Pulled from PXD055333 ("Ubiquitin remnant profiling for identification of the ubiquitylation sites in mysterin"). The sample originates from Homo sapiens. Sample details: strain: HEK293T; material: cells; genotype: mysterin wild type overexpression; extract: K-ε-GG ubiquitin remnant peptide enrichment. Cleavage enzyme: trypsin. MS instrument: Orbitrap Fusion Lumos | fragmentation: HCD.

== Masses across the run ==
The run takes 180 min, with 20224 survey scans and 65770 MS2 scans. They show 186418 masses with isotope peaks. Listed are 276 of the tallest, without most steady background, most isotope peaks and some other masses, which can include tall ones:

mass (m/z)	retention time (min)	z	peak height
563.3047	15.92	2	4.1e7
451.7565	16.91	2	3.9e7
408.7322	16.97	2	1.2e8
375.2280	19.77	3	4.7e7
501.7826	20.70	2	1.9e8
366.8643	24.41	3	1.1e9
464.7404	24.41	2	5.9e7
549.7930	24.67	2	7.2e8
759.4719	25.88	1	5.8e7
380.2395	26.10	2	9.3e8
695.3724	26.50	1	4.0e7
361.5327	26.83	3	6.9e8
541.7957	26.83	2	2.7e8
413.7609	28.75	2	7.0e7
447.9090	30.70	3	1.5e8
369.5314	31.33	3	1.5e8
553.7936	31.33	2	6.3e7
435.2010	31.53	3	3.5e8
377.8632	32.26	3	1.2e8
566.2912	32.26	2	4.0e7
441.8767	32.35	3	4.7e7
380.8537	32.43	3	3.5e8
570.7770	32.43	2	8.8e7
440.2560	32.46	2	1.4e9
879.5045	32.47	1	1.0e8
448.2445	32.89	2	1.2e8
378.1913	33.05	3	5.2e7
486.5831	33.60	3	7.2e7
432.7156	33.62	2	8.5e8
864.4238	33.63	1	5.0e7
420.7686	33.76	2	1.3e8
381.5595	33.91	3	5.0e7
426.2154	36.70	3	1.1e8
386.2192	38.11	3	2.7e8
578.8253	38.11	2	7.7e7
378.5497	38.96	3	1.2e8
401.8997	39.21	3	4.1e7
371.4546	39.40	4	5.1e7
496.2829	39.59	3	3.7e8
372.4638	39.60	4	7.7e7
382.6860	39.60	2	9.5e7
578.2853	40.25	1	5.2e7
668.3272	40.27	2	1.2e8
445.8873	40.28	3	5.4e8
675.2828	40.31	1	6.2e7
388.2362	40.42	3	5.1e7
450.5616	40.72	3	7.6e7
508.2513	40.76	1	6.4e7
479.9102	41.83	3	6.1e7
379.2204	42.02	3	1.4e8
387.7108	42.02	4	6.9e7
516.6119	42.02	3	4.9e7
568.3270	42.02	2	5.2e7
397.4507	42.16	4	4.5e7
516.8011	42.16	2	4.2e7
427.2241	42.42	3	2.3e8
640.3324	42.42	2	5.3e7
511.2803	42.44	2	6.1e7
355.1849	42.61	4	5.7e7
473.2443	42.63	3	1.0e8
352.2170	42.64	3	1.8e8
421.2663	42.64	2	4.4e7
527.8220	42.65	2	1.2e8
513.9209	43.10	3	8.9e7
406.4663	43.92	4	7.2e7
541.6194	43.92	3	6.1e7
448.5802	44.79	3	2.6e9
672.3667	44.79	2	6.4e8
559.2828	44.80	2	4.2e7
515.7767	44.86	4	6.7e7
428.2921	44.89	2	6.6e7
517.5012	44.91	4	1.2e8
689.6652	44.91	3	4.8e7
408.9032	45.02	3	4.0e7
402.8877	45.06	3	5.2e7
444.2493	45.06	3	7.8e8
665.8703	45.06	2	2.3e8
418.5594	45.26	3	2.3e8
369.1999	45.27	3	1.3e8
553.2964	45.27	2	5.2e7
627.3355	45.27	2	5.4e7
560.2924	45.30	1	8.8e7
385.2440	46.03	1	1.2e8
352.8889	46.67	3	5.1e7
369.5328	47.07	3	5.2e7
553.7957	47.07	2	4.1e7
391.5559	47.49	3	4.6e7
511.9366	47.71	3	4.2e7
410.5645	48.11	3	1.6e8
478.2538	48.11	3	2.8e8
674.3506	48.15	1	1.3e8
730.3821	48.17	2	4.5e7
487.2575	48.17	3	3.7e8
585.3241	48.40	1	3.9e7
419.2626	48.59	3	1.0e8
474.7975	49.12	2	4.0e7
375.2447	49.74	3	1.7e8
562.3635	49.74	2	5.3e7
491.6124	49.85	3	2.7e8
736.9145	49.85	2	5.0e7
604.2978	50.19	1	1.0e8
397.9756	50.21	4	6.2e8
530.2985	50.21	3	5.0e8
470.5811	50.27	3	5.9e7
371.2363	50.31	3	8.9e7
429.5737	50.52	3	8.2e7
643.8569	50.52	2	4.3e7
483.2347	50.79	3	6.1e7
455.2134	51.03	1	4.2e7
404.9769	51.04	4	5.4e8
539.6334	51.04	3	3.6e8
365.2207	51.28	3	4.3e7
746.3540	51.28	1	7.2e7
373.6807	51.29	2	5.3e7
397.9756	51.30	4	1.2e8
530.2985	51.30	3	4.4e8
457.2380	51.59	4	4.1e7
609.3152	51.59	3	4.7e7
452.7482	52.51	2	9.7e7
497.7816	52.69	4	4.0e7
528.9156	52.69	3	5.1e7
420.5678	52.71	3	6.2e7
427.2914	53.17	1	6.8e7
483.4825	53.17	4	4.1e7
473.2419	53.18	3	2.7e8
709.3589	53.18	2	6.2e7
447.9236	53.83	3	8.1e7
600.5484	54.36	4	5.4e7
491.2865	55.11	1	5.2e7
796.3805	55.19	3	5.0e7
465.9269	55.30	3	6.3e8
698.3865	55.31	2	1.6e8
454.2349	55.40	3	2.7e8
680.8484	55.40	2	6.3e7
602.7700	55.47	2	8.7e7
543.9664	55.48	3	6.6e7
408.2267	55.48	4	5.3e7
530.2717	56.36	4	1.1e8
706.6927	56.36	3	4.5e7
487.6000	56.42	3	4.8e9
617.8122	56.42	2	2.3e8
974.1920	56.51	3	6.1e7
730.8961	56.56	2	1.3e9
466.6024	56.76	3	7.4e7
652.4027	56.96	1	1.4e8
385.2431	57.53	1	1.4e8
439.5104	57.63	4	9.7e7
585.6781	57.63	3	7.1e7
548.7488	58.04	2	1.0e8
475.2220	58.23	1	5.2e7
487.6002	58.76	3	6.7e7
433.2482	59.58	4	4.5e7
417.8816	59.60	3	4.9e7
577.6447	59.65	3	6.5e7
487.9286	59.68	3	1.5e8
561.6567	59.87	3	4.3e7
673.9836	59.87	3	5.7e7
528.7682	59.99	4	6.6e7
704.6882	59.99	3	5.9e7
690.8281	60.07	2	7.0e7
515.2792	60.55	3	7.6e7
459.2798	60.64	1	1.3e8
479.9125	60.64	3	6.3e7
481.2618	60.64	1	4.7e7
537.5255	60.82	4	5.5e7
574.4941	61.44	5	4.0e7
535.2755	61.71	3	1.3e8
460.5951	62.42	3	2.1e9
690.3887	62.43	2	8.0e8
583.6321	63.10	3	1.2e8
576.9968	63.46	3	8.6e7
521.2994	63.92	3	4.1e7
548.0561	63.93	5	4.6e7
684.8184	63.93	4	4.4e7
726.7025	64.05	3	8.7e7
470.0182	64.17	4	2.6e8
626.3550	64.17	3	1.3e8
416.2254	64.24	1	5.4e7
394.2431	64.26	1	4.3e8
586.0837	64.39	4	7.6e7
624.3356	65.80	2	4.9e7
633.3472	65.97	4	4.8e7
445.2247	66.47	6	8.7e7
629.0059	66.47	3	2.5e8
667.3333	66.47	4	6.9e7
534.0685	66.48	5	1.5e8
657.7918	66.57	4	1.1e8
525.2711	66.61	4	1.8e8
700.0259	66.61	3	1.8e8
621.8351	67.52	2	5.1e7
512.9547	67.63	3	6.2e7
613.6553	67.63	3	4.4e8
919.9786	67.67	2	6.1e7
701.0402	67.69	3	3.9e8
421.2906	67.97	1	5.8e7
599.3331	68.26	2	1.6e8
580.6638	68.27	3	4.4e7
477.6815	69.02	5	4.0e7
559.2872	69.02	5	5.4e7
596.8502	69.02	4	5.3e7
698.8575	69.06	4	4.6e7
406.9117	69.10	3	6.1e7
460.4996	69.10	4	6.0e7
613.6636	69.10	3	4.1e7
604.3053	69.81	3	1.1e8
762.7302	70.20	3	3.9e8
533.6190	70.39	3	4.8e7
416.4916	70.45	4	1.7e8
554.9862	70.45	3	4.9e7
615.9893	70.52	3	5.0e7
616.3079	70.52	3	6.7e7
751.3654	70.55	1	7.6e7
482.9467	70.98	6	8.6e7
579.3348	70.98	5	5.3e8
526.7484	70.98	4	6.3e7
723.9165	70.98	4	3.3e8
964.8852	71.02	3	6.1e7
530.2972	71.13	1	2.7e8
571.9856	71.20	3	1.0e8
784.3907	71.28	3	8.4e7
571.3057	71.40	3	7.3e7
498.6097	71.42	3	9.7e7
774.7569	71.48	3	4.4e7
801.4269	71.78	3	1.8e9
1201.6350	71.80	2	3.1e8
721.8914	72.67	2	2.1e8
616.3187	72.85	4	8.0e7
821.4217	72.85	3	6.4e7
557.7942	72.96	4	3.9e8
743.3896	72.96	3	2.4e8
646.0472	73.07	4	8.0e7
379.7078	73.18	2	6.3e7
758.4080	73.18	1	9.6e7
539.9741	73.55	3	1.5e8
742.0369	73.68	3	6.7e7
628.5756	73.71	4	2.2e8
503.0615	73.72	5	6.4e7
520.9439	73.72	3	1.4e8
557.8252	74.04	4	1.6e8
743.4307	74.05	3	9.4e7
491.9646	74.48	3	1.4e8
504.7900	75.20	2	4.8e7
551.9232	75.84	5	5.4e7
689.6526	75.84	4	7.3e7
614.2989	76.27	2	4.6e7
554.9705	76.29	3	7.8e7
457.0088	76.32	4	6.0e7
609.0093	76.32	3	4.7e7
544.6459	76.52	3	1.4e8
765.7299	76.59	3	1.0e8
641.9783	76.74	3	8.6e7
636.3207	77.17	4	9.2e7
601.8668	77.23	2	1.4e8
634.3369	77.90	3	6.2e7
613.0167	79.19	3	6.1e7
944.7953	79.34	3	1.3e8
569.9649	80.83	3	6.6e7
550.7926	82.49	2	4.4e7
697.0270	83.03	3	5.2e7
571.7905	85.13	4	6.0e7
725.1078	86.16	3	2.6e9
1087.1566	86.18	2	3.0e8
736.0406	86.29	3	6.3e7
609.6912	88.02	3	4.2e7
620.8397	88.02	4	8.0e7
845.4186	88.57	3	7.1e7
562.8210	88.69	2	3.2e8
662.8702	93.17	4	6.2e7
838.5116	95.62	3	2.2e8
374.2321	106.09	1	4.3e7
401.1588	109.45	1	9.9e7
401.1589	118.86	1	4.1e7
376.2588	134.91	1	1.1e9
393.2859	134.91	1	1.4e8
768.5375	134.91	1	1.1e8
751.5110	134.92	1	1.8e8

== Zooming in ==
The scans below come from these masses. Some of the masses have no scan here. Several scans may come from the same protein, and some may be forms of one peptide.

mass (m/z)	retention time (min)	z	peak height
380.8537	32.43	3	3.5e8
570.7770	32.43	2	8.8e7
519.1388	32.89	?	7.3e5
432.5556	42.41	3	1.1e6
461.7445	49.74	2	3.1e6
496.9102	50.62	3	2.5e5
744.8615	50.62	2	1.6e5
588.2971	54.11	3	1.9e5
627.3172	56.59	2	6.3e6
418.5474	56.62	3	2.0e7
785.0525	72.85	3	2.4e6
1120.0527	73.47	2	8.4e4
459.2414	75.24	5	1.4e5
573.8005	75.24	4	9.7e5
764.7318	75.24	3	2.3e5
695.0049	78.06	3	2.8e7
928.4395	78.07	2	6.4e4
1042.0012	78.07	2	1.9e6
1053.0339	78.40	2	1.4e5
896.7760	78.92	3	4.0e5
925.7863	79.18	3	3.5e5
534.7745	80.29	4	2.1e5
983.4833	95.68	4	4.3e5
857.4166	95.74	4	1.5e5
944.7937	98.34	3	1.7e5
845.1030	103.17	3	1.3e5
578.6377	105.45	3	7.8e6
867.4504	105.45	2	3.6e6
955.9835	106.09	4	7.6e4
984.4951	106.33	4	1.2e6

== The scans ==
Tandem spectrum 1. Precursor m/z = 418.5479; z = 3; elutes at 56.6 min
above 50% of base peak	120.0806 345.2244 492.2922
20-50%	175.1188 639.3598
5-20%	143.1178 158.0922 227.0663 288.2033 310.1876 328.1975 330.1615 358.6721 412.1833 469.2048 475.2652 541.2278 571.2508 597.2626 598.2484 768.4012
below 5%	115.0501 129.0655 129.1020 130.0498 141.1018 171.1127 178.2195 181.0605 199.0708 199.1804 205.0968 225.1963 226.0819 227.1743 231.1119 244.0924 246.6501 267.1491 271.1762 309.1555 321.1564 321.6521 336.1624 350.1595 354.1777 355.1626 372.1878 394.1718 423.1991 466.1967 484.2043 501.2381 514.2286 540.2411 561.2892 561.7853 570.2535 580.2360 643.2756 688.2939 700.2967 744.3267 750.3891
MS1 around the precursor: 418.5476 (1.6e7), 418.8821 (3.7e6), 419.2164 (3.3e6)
Proposed peptide: QDK(+114.04)EFFGLR (confidence 0.99)
From: E3 ubiquitin-protein ligase RNF213 (RNF213, Q63HN8)
Identified fragments:
175.1188: y1+ +R
288.2033: y2+ +L
345.2244: y3+ +G
492.2922: y4+ +F
246.6501: y4++
639.3598: y5+ +F
768.4012: y6+ +E
244.0924: b2+ +QD
158.0922: y1-NH3+
271.1762: y2-NH3+
328.1975: y3-NH3+
475.2652: y4-NH3+
750.3891: y6-H2O+
226.0819: b2-H2O+
227.0663: b2-NH3+
469.2048: b3-NH3+
597.2626: b4-H2O+
598.2484: b4-NH3+
744.3267: b5-H2O+
143.1178: int(GL-CO)
171.1127: int(GL)
205.0968: int(FG)
354.1777: int(K(+114.04)E-H2O)
372.1878: int(K(+114.04)E)
120.0806: immonium F

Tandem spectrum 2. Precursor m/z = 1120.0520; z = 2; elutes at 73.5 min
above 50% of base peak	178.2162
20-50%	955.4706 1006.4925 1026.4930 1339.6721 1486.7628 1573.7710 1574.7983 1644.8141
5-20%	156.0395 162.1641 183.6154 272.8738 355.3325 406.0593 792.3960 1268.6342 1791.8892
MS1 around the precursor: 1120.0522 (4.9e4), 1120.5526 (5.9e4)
Proposed peptide: VQGYFASFAK(+114.04)AYETVC(+57.02)KR (confidence 0.99)
From: E3 ubiquitin-protein ligase RNF213 (RNF213, Q63HN8)
Identified fragments:
792.3960: y6+
955.4706: y7+ +Y
1026.4930: y8+ +A
1268.6342: y9+ +K(+114.04)
1339.6721: y10+ +A
1486.7628: y11+ +F
1573.7710: y12+ +S
1644.8141: y13+ +A
1791.8892: y14+ +F
1006.4925: y16++ +GY

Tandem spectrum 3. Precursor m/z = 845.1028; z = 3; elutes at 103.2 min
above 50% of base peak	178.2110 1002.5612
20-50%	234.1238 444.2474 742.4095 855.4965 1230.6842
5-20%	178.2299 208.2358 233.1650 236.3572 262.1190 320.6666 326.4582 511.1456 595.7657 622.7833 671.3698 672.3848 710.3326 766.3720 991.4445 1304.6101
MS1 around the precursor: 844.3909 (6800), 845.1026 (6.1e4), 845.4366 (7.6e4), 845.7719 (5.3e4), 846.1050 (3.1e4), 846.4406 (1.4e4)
Proposed peptide: NFSGK(+114.04)DDIQALDIFLANLPEAK (confidence 0.90)
From: E3 ubiquitin-protein ligase RNF213 (RNF213, Q63HN8)
Identified fragments:
444.2474: y4+
671.3698: y6+ +NL
742.4095: y7+ +A
855.4965: y8+ +L
1002.5612: y9+ +F
1230.6842: y11+ +DI
672.3848: y12++ +L
262.1190: b2+ +NF
991.4445: b8+
595.7657: b10++ +QA
766.3720: b13++ +LDI
234.1238: a2+

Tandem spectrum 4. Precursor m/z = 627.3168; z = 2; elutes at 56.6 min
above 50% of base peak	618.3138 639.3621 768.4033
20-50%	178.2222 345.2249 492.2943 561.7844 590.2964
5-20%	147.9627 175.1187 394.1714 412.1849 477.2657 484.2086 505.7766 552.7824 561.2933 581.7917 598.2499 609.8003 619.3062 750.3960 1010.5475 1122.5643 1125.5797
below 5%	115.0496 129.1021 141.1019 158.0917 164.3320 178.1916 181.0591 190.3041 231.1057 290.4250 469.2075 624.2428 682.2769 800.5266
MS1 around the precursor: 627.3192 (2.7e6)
The same neutral mass as scan 1, in a different charge state and at about the same time. Shared peaks include that scan's y1+, y3+, y4+, y5+ and y6+.
Proposed peptide: QDK(+114.04)EFFGLR (confidence 0.99)
From: E3 ubiquitin-protein ligase RNF213 (RNF213, Q63HN8)
Identified fragments:
175.1187: y1+ +R
345.2249: y3+ +GL
492.2943: y4+ +F
639.3621: y5+ +F
768.4033: y6+ +E
1010.5475: y7+ +K(+114.04)
505.7766: y7++
1125.5797: y8+ +D
158.0917: y1-NH3+
750.3960: y6-H2O+
469.2075: b3-NH3+
598.2499: b4-NH3+
618.3138: parent-H2O++

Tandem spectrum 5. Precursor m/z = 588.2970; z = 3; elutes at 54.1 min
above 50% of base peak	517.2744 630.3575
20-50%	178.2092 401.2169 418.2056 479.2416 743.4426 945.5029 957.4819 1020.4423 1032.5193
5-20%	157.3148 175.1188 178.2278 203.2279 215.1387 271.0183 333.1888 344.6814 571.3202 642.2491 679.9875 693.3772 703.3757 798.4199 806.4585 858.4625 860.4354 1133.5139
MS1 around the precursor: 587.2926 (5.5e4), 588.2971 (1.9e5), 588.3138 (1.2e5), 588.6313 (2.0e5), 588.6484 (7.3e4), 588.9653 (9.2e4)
Proposed peptide: SAK(+114.04)GIC(+57.02)SSDILVQDR (confidence 0.99)
From: E3 ubiquitin-protein ligase RNF213 (RNF213, Q63HN8)
Identified fragments:
175.1188: y1+ +R
418.2056: y3+ +QD
517.2744: y4+ +V
630.3575: y5+ +L
743.4426: y6+ +I
858.4625: y7+ +D
945.5029: y8+ +S
1032.5193: y9+ +S
401.2169: b3+ +SAK(+114.04)
571.3202: b5+ +GI
1020.4423: b9+
1133.5139: b10+ +I

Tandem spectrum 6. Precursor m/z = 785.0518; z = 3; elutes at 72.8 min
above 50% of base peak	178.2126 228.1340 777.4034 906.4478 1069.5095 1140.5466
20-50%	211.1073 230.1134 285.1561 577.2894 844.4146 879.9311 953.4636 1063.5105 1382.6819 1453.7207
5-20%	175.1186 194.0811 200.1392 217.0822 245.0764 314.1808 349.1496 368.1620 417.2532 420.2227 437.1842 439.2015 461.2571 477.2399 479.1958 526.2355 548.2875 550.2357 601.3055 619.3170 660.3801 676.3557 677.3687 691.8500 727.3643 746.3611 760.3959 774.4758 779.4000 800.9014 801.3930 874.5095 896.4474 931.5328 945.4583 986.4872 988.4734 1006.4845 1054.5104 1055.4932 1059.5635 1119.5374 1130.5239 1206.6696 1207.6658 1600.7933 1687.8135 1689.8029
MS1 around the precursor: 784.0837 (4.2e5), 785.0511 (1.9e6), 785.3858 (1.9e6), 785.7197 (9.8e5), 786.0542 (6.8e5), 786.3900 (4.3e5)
Proposed peptide: VQGYFASFAK(+114.04)AYETVC(+57.02)K(+114.04)R (confidence 0.30); anything else (confidence 0.70)
From: E3 ubiquitin-protein ligase RNF213 (RNF213, Q63HN8), if the peptide is right
Identified fragments:
175.1186: y1+ +R
417.2532: y2+ +K(+114.04)
577.2894: y3+ +C(+57.02)
676.3557: y4+ +V
777.4034: y5+ +T
906.4478: y6+ +E
1069.5095: y7+ +Y
1140.5466: y8+ +A
1382.6819: y9+ +K(+114.04)
691.8500: y9++
1453.7207: y10+ +A
727.3643: y10++
1600.7933: y11+ +F
800.9014: y11++
1687.8135: y12+ +S
844.4146: y12++
879.9311: y13++ +A
953.4636: y14++ +F
1063.5105: y16++ +GY
228.1340: b2+ +VQ
285.1561: b3+ +G
1054.5104: y16-H2O++
211.1073: b2-NH3+
200.1392: a2+
314.1808: int(AK(+114.04))
349.1496: int(QGY)
368.1620: int(GYF)

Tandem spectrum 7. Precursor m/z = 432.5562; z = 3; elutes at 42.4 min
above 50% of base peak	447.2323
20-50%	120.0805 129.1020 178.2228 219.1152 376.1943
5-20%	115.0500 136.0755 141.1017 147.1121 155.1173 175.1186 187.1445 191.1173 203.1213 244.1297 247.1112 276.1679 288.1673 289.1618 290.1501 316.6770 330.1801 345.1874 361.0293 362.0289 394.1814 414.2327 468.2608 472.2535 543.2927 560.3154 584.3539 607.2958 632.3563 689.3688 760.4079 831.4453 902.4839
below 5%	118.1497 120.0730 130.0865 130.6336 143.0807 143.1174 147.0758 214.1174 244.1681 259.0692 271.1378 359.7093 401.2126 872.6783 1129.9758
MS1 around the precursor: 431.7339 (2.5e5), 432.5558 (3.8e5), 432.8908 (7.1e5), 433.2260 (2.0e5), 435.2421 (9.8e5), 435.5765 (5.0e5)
Proposed peptide: M(+15.99)VFAAAK(+114.04)ASNR (confidence 0.99)
From: E3 ubiquitin-protein ligase RNF213 (RNF213, Q63HN8)
Identified fragments:
175.1186: y1+ +R
289.1618: y2+ +N
376.1943: y3+ +S
447.2323: y4+ +A
689.3688: y5+ +K(+114.04)
345.1874: y5++
760.4079: y6+ +A
831.4453: y7+ +A
902.4839: y8+ +A
247.1112: b2+ +M(+15.99)V
394.1814: b3+ +F
607.2958: b6+ +AAA
330.1801: b3-CH4SO+
472.2535: b5-CH4SO+
543.2927: b6-CH4SO+
219.1152: a2+
143.0807: int(AA)
214.1174: int(AAA)
290.1501: int(FAA)
401.2126: int(K(+114.04)AS)
120.0805: immonium F

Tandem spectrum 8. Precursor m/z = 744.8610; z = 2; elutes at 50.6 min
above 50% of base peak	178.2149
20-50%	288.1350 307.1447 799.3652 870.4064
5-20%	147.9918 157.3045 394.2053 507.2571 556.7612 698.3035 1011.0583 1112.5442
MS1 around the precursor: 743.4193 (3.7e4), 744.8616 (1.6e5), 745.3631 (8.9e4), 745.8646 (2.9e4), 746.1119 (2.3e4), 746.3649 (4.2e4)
Proposed peptide: ASFAK(+114.04)AYETVC(+57.02)K (confidence 0.90)
From: E3 ubiquitin-protein ligase RNF213 (RNF213, Q63HN8)
Identified fragments:
307.1447: y2+ +C(+57.02)K
507.2571: y4+ +TV
799.3652: y6+ +YE
870.4064: y7+ +A
1112.5442: y8+ +K(+114.04)
288.1350: b3-H2O+

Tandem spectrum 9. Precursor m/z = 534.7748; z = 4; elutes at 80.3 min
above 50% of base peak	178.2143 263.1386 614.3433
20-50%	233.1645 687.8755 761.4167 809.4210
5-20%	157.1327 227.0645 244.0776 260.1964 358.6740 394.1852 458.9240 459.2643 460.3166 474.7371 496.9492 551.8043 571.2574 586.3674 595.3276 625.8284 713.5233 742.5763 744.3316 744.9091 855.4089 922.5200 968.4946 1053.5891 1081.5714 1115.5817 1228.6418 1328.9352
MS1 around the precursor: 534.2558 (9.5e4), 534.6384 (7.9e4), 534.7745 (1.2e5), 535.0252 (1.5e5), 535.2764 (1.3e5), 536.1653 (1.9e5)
Proposed peptide: QDK(+114.04)EFFGLRDYYSLIK (confidence 0.90)
From: E3 ubiquitin-protein ligase RNF213 (RNF213, Q63HN8)
Identified fragments:
260.1964: y2+ +IK
460.3166: y4+ +SL
614.3433: y10++
687.8755: y11++ +F
458.9240: y11+++
761.4167: y12++ +F
227.0645: b2-NH3+
744.3316: b5-H2O+

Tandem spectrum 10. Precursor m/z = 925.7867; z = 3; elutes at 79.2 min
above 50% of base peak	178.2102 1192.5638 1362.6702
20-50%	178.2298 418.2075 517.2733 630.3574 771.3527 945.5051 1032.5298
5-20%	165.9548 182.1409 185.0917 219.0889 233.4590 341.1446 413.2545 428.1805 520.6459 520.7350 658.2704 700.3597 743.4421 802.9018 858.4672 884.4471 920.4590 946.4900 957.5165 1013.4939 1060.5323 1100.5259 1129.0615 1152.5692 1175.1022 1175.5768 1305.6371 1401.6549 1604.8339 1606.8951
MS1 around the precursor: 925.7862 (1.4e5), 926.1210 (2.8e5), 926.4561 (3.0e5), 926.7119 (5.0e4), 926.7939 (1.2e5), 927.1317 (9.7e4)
Relative to scan 5, this peptide measures about 1012.47 Da heavier. The peaks in common include scan 5's y3+, y4+, y5+, y6+, y7+, y8+ and y9+.
Proposed peptide: SPNETELIESAK(+114.04)GIC(+57.02)SSDILVQDR (confidence 0.99)
From: E3 ubiquitin-protein ligase RNF213 (RNF213, Q63HN8)
Identified fragments:
418.2075: y3+ +QDR
517.2733: y4+ +V
630.3574: y5+ +L
743.4421: y6+ +I
858.4672: y7+ +D
945.5051: y8+ +S
1032.5298: y9+ +S
1192.5638: y10+ +C(+57.02)
1305.6371: y11+ +I
1362.6702: y12+ +G
1604.8339: y13+ +K(+114.04)
802.9018: y13++
185.0917: b2+ +SP
428.1805: b4+ +NE
658.2704: b6+ +TE
771.3527: b7+ +L
884.4471: b8+ +I
1013.4939: b9+ +E
1100.5259: b10+ +S
341.1446: int(PNE)
413.2545: int(K(+114.04)GI)

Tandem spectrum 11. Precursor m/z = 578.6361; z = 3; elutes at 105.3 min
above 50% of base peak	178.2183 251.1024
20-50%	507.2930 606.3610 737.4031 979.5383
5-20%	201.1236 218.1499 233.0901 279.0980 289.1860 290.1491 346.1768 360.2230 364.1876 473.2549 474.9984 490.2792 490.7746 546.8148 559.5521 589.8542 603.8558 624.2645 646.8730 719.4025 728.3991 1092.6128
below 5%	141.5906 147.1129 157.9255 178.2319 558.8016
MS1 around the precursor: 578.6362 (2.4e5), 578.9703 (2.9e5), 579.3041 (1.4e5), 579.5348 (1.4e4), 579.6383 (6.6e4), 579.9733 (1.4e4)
Proposed peptide: DYYSLIK(+114.04)MVFAAAK (confidence 0.99)
From: E3 ubiquitin-protein ligase RNF213 (RNF213, Q63HN8)
Identified fragments:
147.1129: y1+ +K
218.1499: y2+ +A
289.1860: y3+ +A
360.2230: y4+ +A
507.2930: y5+ +F
606.3610: y6+ +V
737.4031: y7+ +M
979.5383: y8+ +K(+114.04)
1092.6128: y9+ +I
546.8148: y9++
646.8730: y11++ +SL
728.3991: y12++ +Y
279.0980: b2+ +DY
201.1236: y2-NH3+
719.4025: y12-H2O++
624.2645: b5-H2O+
251.1024: a2+
290.1491: int(FAA)
346.1768: int(YSL-H2O)
364.1876: int(YSL)
473.2549: int(K(+114.04)MV)

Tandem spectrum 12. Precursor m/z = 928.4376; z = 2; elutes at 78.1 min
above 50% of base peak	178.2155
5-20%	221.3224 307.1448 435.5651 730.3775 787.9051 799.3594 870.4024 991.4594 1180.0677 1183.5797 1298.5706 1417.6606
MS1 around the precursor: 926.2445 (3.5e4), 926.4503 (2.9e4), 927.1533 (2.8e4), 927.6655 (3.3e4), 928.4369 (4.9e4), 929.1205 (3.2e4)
Compared with scan 8, the neutral mass is about 367.15 Da heavier. Recurring here: that scan's y2+, y6+ and y7+.
Proposed peptide: GYFASFAK(+114.04)AYETVC(+57.02)K (confidence 0.90)
From: E3 ubiquitin-protein ligase RNF213 (RNF213, Q63HN8)
Identified fragments:
307.1448: y2+ +C(+57.02)K
799.3594: y6+
870.4024: y7+ +A
1183.5797: y9+ +AK(+114.04)
1417.6606: y11+ +SF

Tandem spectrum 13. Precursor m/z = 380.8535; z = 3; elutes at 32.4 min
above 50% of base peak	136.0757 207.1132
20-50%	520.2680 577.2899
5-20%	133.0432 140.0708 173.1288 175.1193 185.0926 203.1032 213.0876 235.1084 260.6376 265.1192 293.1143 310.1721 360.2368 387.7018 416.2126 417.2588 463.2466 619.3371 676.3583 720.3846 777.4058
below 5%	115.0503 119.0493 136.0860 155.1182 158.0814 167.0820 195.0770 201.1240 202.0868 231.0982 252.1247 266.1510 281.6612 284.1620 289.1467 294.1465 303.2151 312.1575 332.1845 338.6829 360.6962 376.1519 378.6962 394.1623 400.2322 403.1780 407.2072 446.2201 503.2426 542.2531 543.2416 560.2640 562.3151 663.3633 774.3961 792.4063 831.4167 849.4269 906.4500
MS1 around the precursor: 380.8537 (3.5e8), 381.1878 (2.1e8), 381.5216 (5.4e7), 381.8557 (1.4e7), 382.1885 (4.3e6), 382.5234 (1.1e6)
Proposed peptide: AYETVC(+57.02)K(+114.04)R (confidence 0.99)
From: E3 ubiquitin-protein ligase RNF213 (RNF213, Q63HN8)
Identified fragments:
175.1193: y1+ +R
417.2588: y2+ +K(+114.04)
577.2899: y3+ +C(+57.02)
289.1467: y3++
676.3583: y4+ +V
338.6829: y4++
777.4058: y5+ +T
906.4500: y6+ +E
235.1084: b2+ +AY
400.2322: y2-NH3+
560.2640: y3-NH3+
207.1132: a2+
173.1288: int(TV-CO)
201.1240: int(TV)
203.1032: int(ET-CO)
213.0876: int(ET-H2O)
231.0982: int(ET)
265.1192: int(YE-CO)
293.1143: int(YE)
376.1519: int(YET-H2O)
394.1623: int(YET)
403.1780: int(C(+57.02)K(+114.04))
133.0432: immonium C(cam)
136.0757: immonium Y

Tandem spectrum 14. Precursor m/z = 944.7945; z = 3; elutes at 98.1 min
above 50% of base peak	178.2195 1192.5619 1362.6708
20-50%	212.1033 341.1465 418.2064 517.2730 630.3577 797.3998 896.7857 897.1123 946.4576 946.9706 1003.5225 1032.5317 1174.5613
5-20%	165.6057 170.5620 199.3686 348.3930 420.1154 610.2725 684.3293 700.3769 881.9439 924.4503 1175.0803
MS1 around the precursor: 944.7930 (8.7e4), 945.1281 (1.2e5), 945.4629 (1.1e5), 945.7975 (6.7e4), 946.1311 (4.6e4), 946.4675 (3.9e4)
Relative to scan 10, the neutral mass is about 57.02 Da heavier. Shared peaks include that scan's y3+, y4+, y5+, y9+, y10+ and y12+.
Proposed peptide: GSPNETELIESAK(+114.04)GIC(+57.02)SSDILVQDR (confidence 0.90)
From: E3 ubiquitin-protein ligase RNF213 (RNF213, Q63HN8)
Identified fragments:
418.2064: y3+ +QDR
517.2730: y4+ +V
630.3577: y5+ +L
1032.5317: y9+
1192.5619: y10+ +C(+57.02)
1362.6708: y12+ +GI
881.9439: y15++ +SAK(+114.04)
946.4576: y16++ +E
1174.5613: y10-H2O+
212.1033: int(PN)
341.1465: int(PNE)

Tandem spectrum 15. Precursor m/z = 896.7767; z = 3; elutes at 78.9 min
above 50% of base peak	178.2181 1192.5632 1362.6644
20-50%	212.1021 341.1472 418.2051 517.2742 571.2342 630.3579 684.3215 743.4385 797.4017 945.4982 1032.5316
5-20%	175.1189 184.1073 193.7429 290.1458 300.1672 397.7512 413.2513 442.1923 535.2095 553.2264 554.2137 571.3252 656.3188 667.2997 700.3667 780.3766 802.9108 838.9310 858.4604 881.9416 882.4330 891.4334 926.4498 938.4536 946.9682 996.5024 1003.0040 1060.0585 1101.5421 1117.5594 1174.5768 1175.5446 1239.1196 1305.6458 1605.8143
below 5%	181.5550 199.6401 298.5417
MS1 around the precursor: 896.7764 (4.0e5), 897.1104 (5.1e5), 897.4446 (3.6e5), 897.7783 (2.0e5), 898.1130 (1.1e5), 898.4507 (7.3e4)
Against scan 10, the neutral mass is about 87.03 Da lighter. Recurring here: that scan's y6+, y7+, y8+, y9+, y10+, y11+, y12+ and y13++. Shifted by that mass: that scan's b4+ to 341.1472 (b3+ here), b6+ to 571.2342 (b5+ here), b7+ to 684.3215 (b6+ here), b8+ to 797.4017 (b7+ here), b9+ to 926.4498 (b8+ here).
Proposed peptide: PNETELIESAK(+114.04)GIC(+57.02)SSDILVQDR (confidence 0.99)
From: E3 ubiquitin-protein ligase RNF213 (RNF213, Q63HN8)
Identified fragments:
175.1189: y1+ +R
290.1458: y2+ +D
418.2051: y3+ +Q
517.2742: y4+ +V
630.3579: y5+ +L
743.4385: y6+ +I
858.4604: y7+ +D
945.4982: y8+ +S
1032.5316: y9+ +S
1192.5632: y10+ +C(+57.02)
1305.6458: y11+ +I
1362.6644: y12+ +G
802.9108: y13++ +K(+114.04)
881.9416: y15++ +SA
1003.0040: y17++ +IE
1174.5768: y20++ +TEL
1239.1196: y21++ +E
212.1021: b2+ +PN
341.1472: b3+ +E
442.1923: b4+ +T
571.2342: b5+ +E
684.3215: b6+ +L
797.4017: b7+ +I
926.4498: b8+ +E
1175.5446: y10-NH3+
553.2264: b5-H2O+
554.2137: b5-NH3+
667.2997: b6-NH3+
780.3766: b7-NH3+
184.1073: a2+
300.1672: int(K(+114.04)G)
413.2513: int(K(+114.04)GI)

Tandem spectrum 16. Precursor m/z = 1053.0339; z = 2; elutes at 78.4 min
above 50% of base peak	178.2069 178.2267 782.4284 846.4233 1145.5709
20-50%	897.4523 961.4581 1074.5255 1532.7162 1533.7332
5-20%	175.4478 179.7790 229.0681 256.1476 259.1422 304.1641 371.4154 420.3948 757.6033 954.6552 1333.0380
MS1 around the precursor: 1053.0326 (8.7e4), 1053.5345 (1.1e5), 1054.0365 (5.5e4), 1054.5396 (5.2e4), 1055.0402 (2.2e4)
Proposed peptide: VGFVGISNWALDPAK(+114.04)M(+15.99)NR (confidence 0.90)
From: E3 ubiquitin-protein ligase RNF213 (RNF213, Q63HN8)
Identified fragments:
846.4233: y6+
961.4581: y7+ +D
1074.5255: y8+ +L
1145.5709: y9+ +A
1532.7162: y12+ +SNW
304.1641: b3+ +VGF
782.4284: y6-CH4SO+
897.4523: y7-CH4SO+

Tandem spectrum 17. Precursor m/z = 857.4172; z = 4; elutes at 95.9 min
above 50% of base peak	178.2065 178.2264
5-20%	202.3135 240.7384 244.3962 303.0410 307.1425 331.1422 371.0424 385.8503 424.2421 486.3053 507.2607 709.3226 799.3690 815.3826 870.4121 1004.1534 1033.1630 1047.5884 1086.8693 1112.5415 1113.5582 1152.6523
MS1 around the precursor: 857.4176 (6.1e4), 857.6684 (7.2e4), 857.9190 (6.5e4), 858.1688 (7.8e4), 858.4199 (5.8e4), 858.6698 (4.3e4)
Compared with scan 12, the neutral mass is about 1570.78 Da heavier. Recurring here: that scan's y2+, y6+ and y7+.
Proposed peptide: GIC(+57.02)SSDILVQDRVQGYFASFAK(+114.04)AYETVC(+57.02)K (confidence 0.60); anything else (confidence 0.40)
From: E3 ubiquitin-protein ligase RNF213 (RNF213, Q63HN8), if the peptide is right
Identified fragments:
307.1425: y2+ +C(+57.02)K
507.2607: y4+ +TV
799.3690: y6+ +YE
870.4121: y7+ +A
1112.5415: y8+ +K(+114.04)
331.1422: b3+ +GIC(+57.02)
1113.5582: b20-H2O++

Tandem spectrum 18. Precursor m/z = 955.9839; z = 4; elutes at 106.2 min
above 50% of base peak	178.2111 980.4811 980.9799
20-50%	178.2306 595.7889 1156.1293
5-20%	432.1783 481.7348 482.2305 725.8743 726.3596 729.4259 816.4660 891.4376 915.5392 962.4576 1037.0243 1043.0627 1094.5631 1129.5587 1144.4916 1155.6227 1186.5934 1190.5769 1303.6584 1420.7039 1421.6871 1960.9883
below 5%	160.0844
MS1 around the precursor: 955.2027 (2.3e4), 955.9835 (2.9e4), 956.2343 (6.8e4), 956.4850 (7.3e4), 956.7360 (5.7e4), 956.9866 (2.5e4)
Proposed peptide: NFSGKDDIQALDIFLANLPEAKC(+57.02)SEEVSPMQLIK (confidence 0.60); anything else (confidence 0.40)
From: E3 ubiquitin-protein ligase RNF213 (RNF213, Q63HN8), if the peptide is right
Identified fragments:
729.4259: y6+
816.4660: y7+ +S
915.5392: y8+ +V
1420.7039: y12+
1037.0243: b19++
1155.6227: y10-H2O+

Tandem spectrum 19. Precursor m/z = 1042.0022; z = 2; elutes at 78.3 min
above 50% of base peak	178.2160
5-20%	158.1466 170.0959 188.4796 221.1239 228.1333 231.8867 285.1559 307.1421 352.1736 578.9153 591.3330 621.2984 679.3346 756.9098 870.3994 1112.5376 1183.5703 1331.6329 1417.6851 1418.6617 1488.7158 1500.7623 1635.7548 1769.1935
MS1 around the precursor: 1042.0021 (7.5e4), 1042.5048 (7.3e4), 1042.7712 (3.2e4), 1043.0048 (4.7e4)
Compared with scan 2, this peptide measures about 156.10 Da lighter. Moved by the same mass: that scan's y8+ to 870.3994 (y7+ here), y9+ to 1112.5376 (y8+ here), y10+ to 1183.5703 (y9+ here), y12+ to 1417.6851 (y11+ here), y13+ to 1488.7158 (y12+ here).
Proposed peptide: VQGYFASFAK(+114.04)AYETVC(+57.02)K (confidence 0.99)
From: E3 ubiquitin-protein ligase RNF213 (RNF213, Q63HN8)
Identified fragments:
307.1421: y2+ +C(+57.02)K
870.3994: y7+
1112.5376: y8+ +K(+114.04)
1183.5703: y9+ +A
1417.6851: y11+ +SF
1488.7158: y12+ +A
1635.7548: y13+ +F
228.1333: b2+ +VQ
285.1559: b3+ +G

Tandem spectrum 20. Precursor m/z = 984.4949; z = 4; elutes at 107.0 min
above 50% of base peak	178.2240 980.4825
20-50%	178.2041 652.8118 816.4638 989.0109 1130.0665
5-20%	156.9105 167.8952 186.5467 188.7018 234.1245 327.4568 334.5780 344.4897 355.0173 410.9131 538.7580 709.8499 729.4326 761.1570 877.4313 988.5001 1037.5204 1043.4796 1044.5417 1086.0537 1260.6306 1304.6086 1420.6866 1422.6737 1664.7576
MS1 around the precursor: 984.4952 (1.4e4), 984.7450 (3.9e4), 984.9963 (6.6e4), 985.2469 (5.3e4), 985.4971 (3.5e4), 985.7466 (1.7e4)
Proposed peptide: NFSGKDDIQALDIFLANLPEAK(+114.04)C(+57.02)SEEVSPMQLIK (confidence 0.60); anything else (confidence 0.40)
From: E3 ubiquitin-protein ligase RNF213 (RNF213, Q63HN8), if the peptide is right
Identified fragments:
729.4326: y6+
816.4638: y7+ +S
1260.6306: y11+
1420.6866: y12+ +C(+57.02)
980.4825: y16++
538.7580: b10++
1304.6086: b12+ +LD
652.8118: b12++
988.5001: b18++
234.1245: a2+

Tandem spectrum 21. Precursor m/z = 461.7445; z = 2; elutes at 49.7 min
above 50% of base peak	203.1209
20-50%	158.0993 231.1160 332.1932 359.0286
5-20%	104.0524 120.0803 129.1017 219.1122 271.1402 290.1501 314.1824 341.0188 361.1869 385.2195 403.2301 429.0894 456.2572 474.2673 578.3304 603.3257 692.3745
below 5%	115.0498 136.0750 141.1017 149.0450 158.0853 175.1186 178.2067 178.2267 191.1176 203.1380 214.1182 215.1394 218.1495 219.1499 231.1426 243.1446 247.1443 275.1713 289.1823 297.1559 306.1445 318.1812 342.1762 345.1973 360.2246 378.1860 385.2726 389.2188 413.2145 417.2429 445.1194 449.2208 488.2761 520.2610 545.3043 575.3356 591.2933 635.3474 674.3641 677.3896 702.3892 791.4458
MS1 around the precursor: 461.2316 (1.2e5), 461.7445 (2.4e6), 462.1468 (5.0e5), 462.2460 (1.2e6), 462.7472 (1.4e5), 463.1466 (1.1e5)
Proposed peptide: MVFAAAK(+114.04)A (confidence 0.99)
From: E3 ubiquitin-protein ligase RNF213 (RNF213, Q63HN8)
Identified fragments:
332.1932: y2+ +K(+114.04)A
403.2301: y3+ +A
474.2673: y4+ +A
545.3043: y5+ +A
692.3745: y6+ +F
791.4458: y7+ +V
231.1160: b2+ +MV
378.1860: b3+ +F
449.2208: b4+ +A
520.2610: b5+ +A
591.2933: b6+ +A
314.1824: y2-H2O+
385.2195: y3-H2O+
456.2572: y4-H2O+
203.1209: a2+
191.1176: int(FA-CO)
214.1182: int(AAA)
219.1122: int(FA)
219.1499: int(VF-CO)
247.1443: int(VF)
290.1501: int(FAA)
318.1812: int(VFA)
361.1869: int(FAAA)
389.2188: int(VFAA)
104.0524: immonium M
120.0803: immonium F

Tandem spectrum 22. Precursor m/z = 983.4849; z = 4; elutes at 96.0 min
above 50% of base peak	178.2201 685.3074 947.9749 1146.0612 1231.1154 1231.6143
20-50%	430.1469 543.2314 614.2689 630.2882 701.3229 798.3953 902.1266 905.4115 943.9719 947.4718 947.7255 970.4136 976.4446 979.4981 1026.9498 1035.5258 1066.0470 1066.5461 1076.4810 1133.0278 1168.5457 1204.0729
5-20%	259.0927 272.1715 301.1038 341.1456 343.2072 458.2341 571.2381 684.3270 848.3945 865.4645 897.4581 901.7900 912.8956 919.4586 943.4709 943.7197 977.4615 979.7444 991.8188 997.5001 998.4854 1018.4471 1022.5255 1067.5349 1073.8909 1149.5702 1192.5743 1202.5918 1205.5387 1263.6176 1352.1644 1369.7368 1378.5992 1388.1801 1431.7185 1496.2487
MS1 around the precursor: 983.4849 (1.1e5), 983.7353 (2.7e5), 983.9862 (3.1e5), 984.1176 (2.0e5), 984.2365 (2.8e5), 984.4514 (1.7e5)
Proposed peptide: GSPNETELIESAK(+114.04)GIC(+57.02)SSDILVQDRVQGYFASFAK (confidence 0.85); anything else (confidence 0.15)
From: E3 ubiquitin-protein ligase RNF213 (RNF213, Q63HN8)
Identified fragments:
1022.5255: y18++
1066.0470: y19++ +S
1146.0612: y20++ +C(+57.02)
1202.5918: y21++ +I
1231.1154: y22++ +G
1352.1644: y23++ +K(+114.04)
901.7900: y23+++
997.5001: y26+++ +ESA
1149.5702: y30+++
1192.5743: y31+++ +E
947.4718: y33++++ +PN
1263.6176: b23-NH3++
902.1266: y23+++ 13C
947.7255: y33++++ 13C
947.9749: y33++++ 13C2
1066.5461: y19++ 13C
1231.6143: y22++ 13C

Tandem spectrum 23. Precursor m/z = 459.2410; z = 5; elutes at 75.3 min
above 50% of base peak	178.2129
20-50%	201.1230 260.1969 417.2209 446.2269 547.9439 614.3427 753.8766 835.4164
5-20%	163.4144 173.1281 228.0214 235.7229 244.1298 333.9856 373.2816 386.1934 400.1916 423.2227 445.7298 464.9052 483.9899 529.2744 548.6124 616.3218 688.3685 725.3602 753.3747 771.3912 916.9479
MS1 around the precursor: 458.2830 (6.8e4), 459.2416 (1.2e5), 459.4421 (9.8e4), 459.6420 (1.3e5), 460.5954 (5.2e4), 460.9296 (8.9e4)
Proposed peptide: RQDK(+114.04)EFFGLRDYYSLIK (confidence 0.99)
From: E3 ubiquitin-protein ligase RNF213 (RNF213, Q63HN8)
Identified fragments:
260.1969: y2+ +IK
373.2816: y3+ +L
614.3427: y10++
400.1916: b3+ +RQD
386.1934: b5++ +K(+114.04)E
753.8766: b11++
835.4164: b12++ +Y
916.9479: b13++ +Y
753.3747: b5-H2O+

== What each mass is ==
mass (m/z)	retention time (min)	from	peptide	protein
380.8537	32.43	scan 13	AYETVC(+57.02)K(+114.04)R	RNF213
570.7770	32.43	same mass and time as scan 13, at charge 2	AYETVC(+57.02)K(+114.04)R	RNF213
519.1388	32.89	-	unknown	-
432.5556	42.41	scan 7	M(+15.99)VFAAAK(+114.04)ASNR	RNF213
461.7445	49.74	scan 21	MVFAAAK(+114.04)A	RNF213
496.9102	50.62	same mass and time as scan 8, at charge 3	ASFAK(+114.04)AYETVC(+57.02)K	RNF213
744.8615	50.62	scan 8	ASFAK(+114.04)AYETVC(+57.02)K	RNF213
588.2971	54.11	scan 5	SAK(+114.04)GIC(+57.02)SSDILVQDR	RNF213
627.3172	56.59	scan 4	QDK(+114.04)EFFGLR	RNF213
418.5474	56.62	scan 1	QDK(+114.04)EFFGLR	RNF213
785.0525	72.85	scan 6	VQGYFASFAK(+114.04)AYETVC(+57.02)K(+114.04)R (only a guess)	RNF213, if the peptide is right
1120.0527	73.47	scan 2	VQGYFASFAK(+114.04)AYETVC(+57.02)KR	RNF213
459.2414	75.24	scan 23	RQDK(+114.04)EFFGLRDYYSLIK	RNF213
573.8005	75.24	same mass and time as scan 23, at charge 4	RQDK(+114.04)EFFGLRDYYSLIK	RNF213
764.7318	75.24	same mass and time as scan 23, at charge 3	RQDK(+114.04)EFFGLRDYYSLIK	RNF213
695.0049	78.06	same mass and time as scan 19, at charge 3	VQGYFASFAK(+114.04)AYETVC(+57.02)K	RNF213
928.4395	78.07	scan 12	GYFASFAK(+114.04)AYETVC(+57.02)K	RNF213
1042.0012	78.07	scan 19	VQGYFASFAK(+114.04)AYETVC(+57.02)K	RNF213
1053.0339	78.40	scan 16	VGFVGISNWALDPAK(+114.04)M(+15.99)NR	RNF213
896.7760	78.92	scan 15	PNETELIESAK(+114.04)GIC(+57.02)SSDILVQDR	RNF213
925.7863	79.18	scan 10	SPNETELIESAK(+114.04)GIC(+57.02)SSDILVQDR	RNF213
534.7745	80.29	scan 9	QDK(+114.04)EFFGLRDYYSLIK	RNF213
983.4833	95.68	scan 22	GSPNETELIESAK(+114.04)GIC(+57.02)SSDILVQDRVQGYFASFAK	RNF213
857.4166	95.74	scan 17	GIC(+57.02)SSDILVQDRVQGYFASFAK(+114.04)AYETVC(+57.02)K (uncertain)	RNF213, if the peptide is right
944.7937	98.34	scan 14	GSPNETELIESAK(+114.04)GIC(+57.02)SSDILVQDR	RNF213
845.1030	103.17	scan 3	NFSGK(+114.04)DDIQALDIFLANLPEAK	RNF213
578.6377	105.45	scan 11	DYYSLIK(+114.04)MVFAAAK	RNF213
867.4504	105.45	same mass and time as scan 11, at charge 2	DYYSLIK(+114.04)MVFAAAK	RNF213
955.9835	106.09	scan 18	NFSGKDDIQALDIFLANLPEAKC(+57.02)SEEVSPMQLIK (uncertain)	RNF213, if the peptide is right
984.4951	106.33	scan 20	NFSGKDDIQALDIFLANLPEAK(+114.04)C(+57.02)SEEVSPMQLIK (uncertain)	RNF213, if the peptide is right

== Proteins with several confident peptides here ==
- Scans 1, 2, 3, 4, 5, 7, 8, 9, 10, 11, 12, 13, 14, 15, 16, 19, 21, 22 and 23: 18 peptides of E3 ubiquitin-protein ligase RNF213 (RNF213, Q63HN8). These scans cover residues 2879-2896, 2903-2972 and 2986-3007 of its 5207 residues. Scans 6, 17, 18 and 20 may belong here too.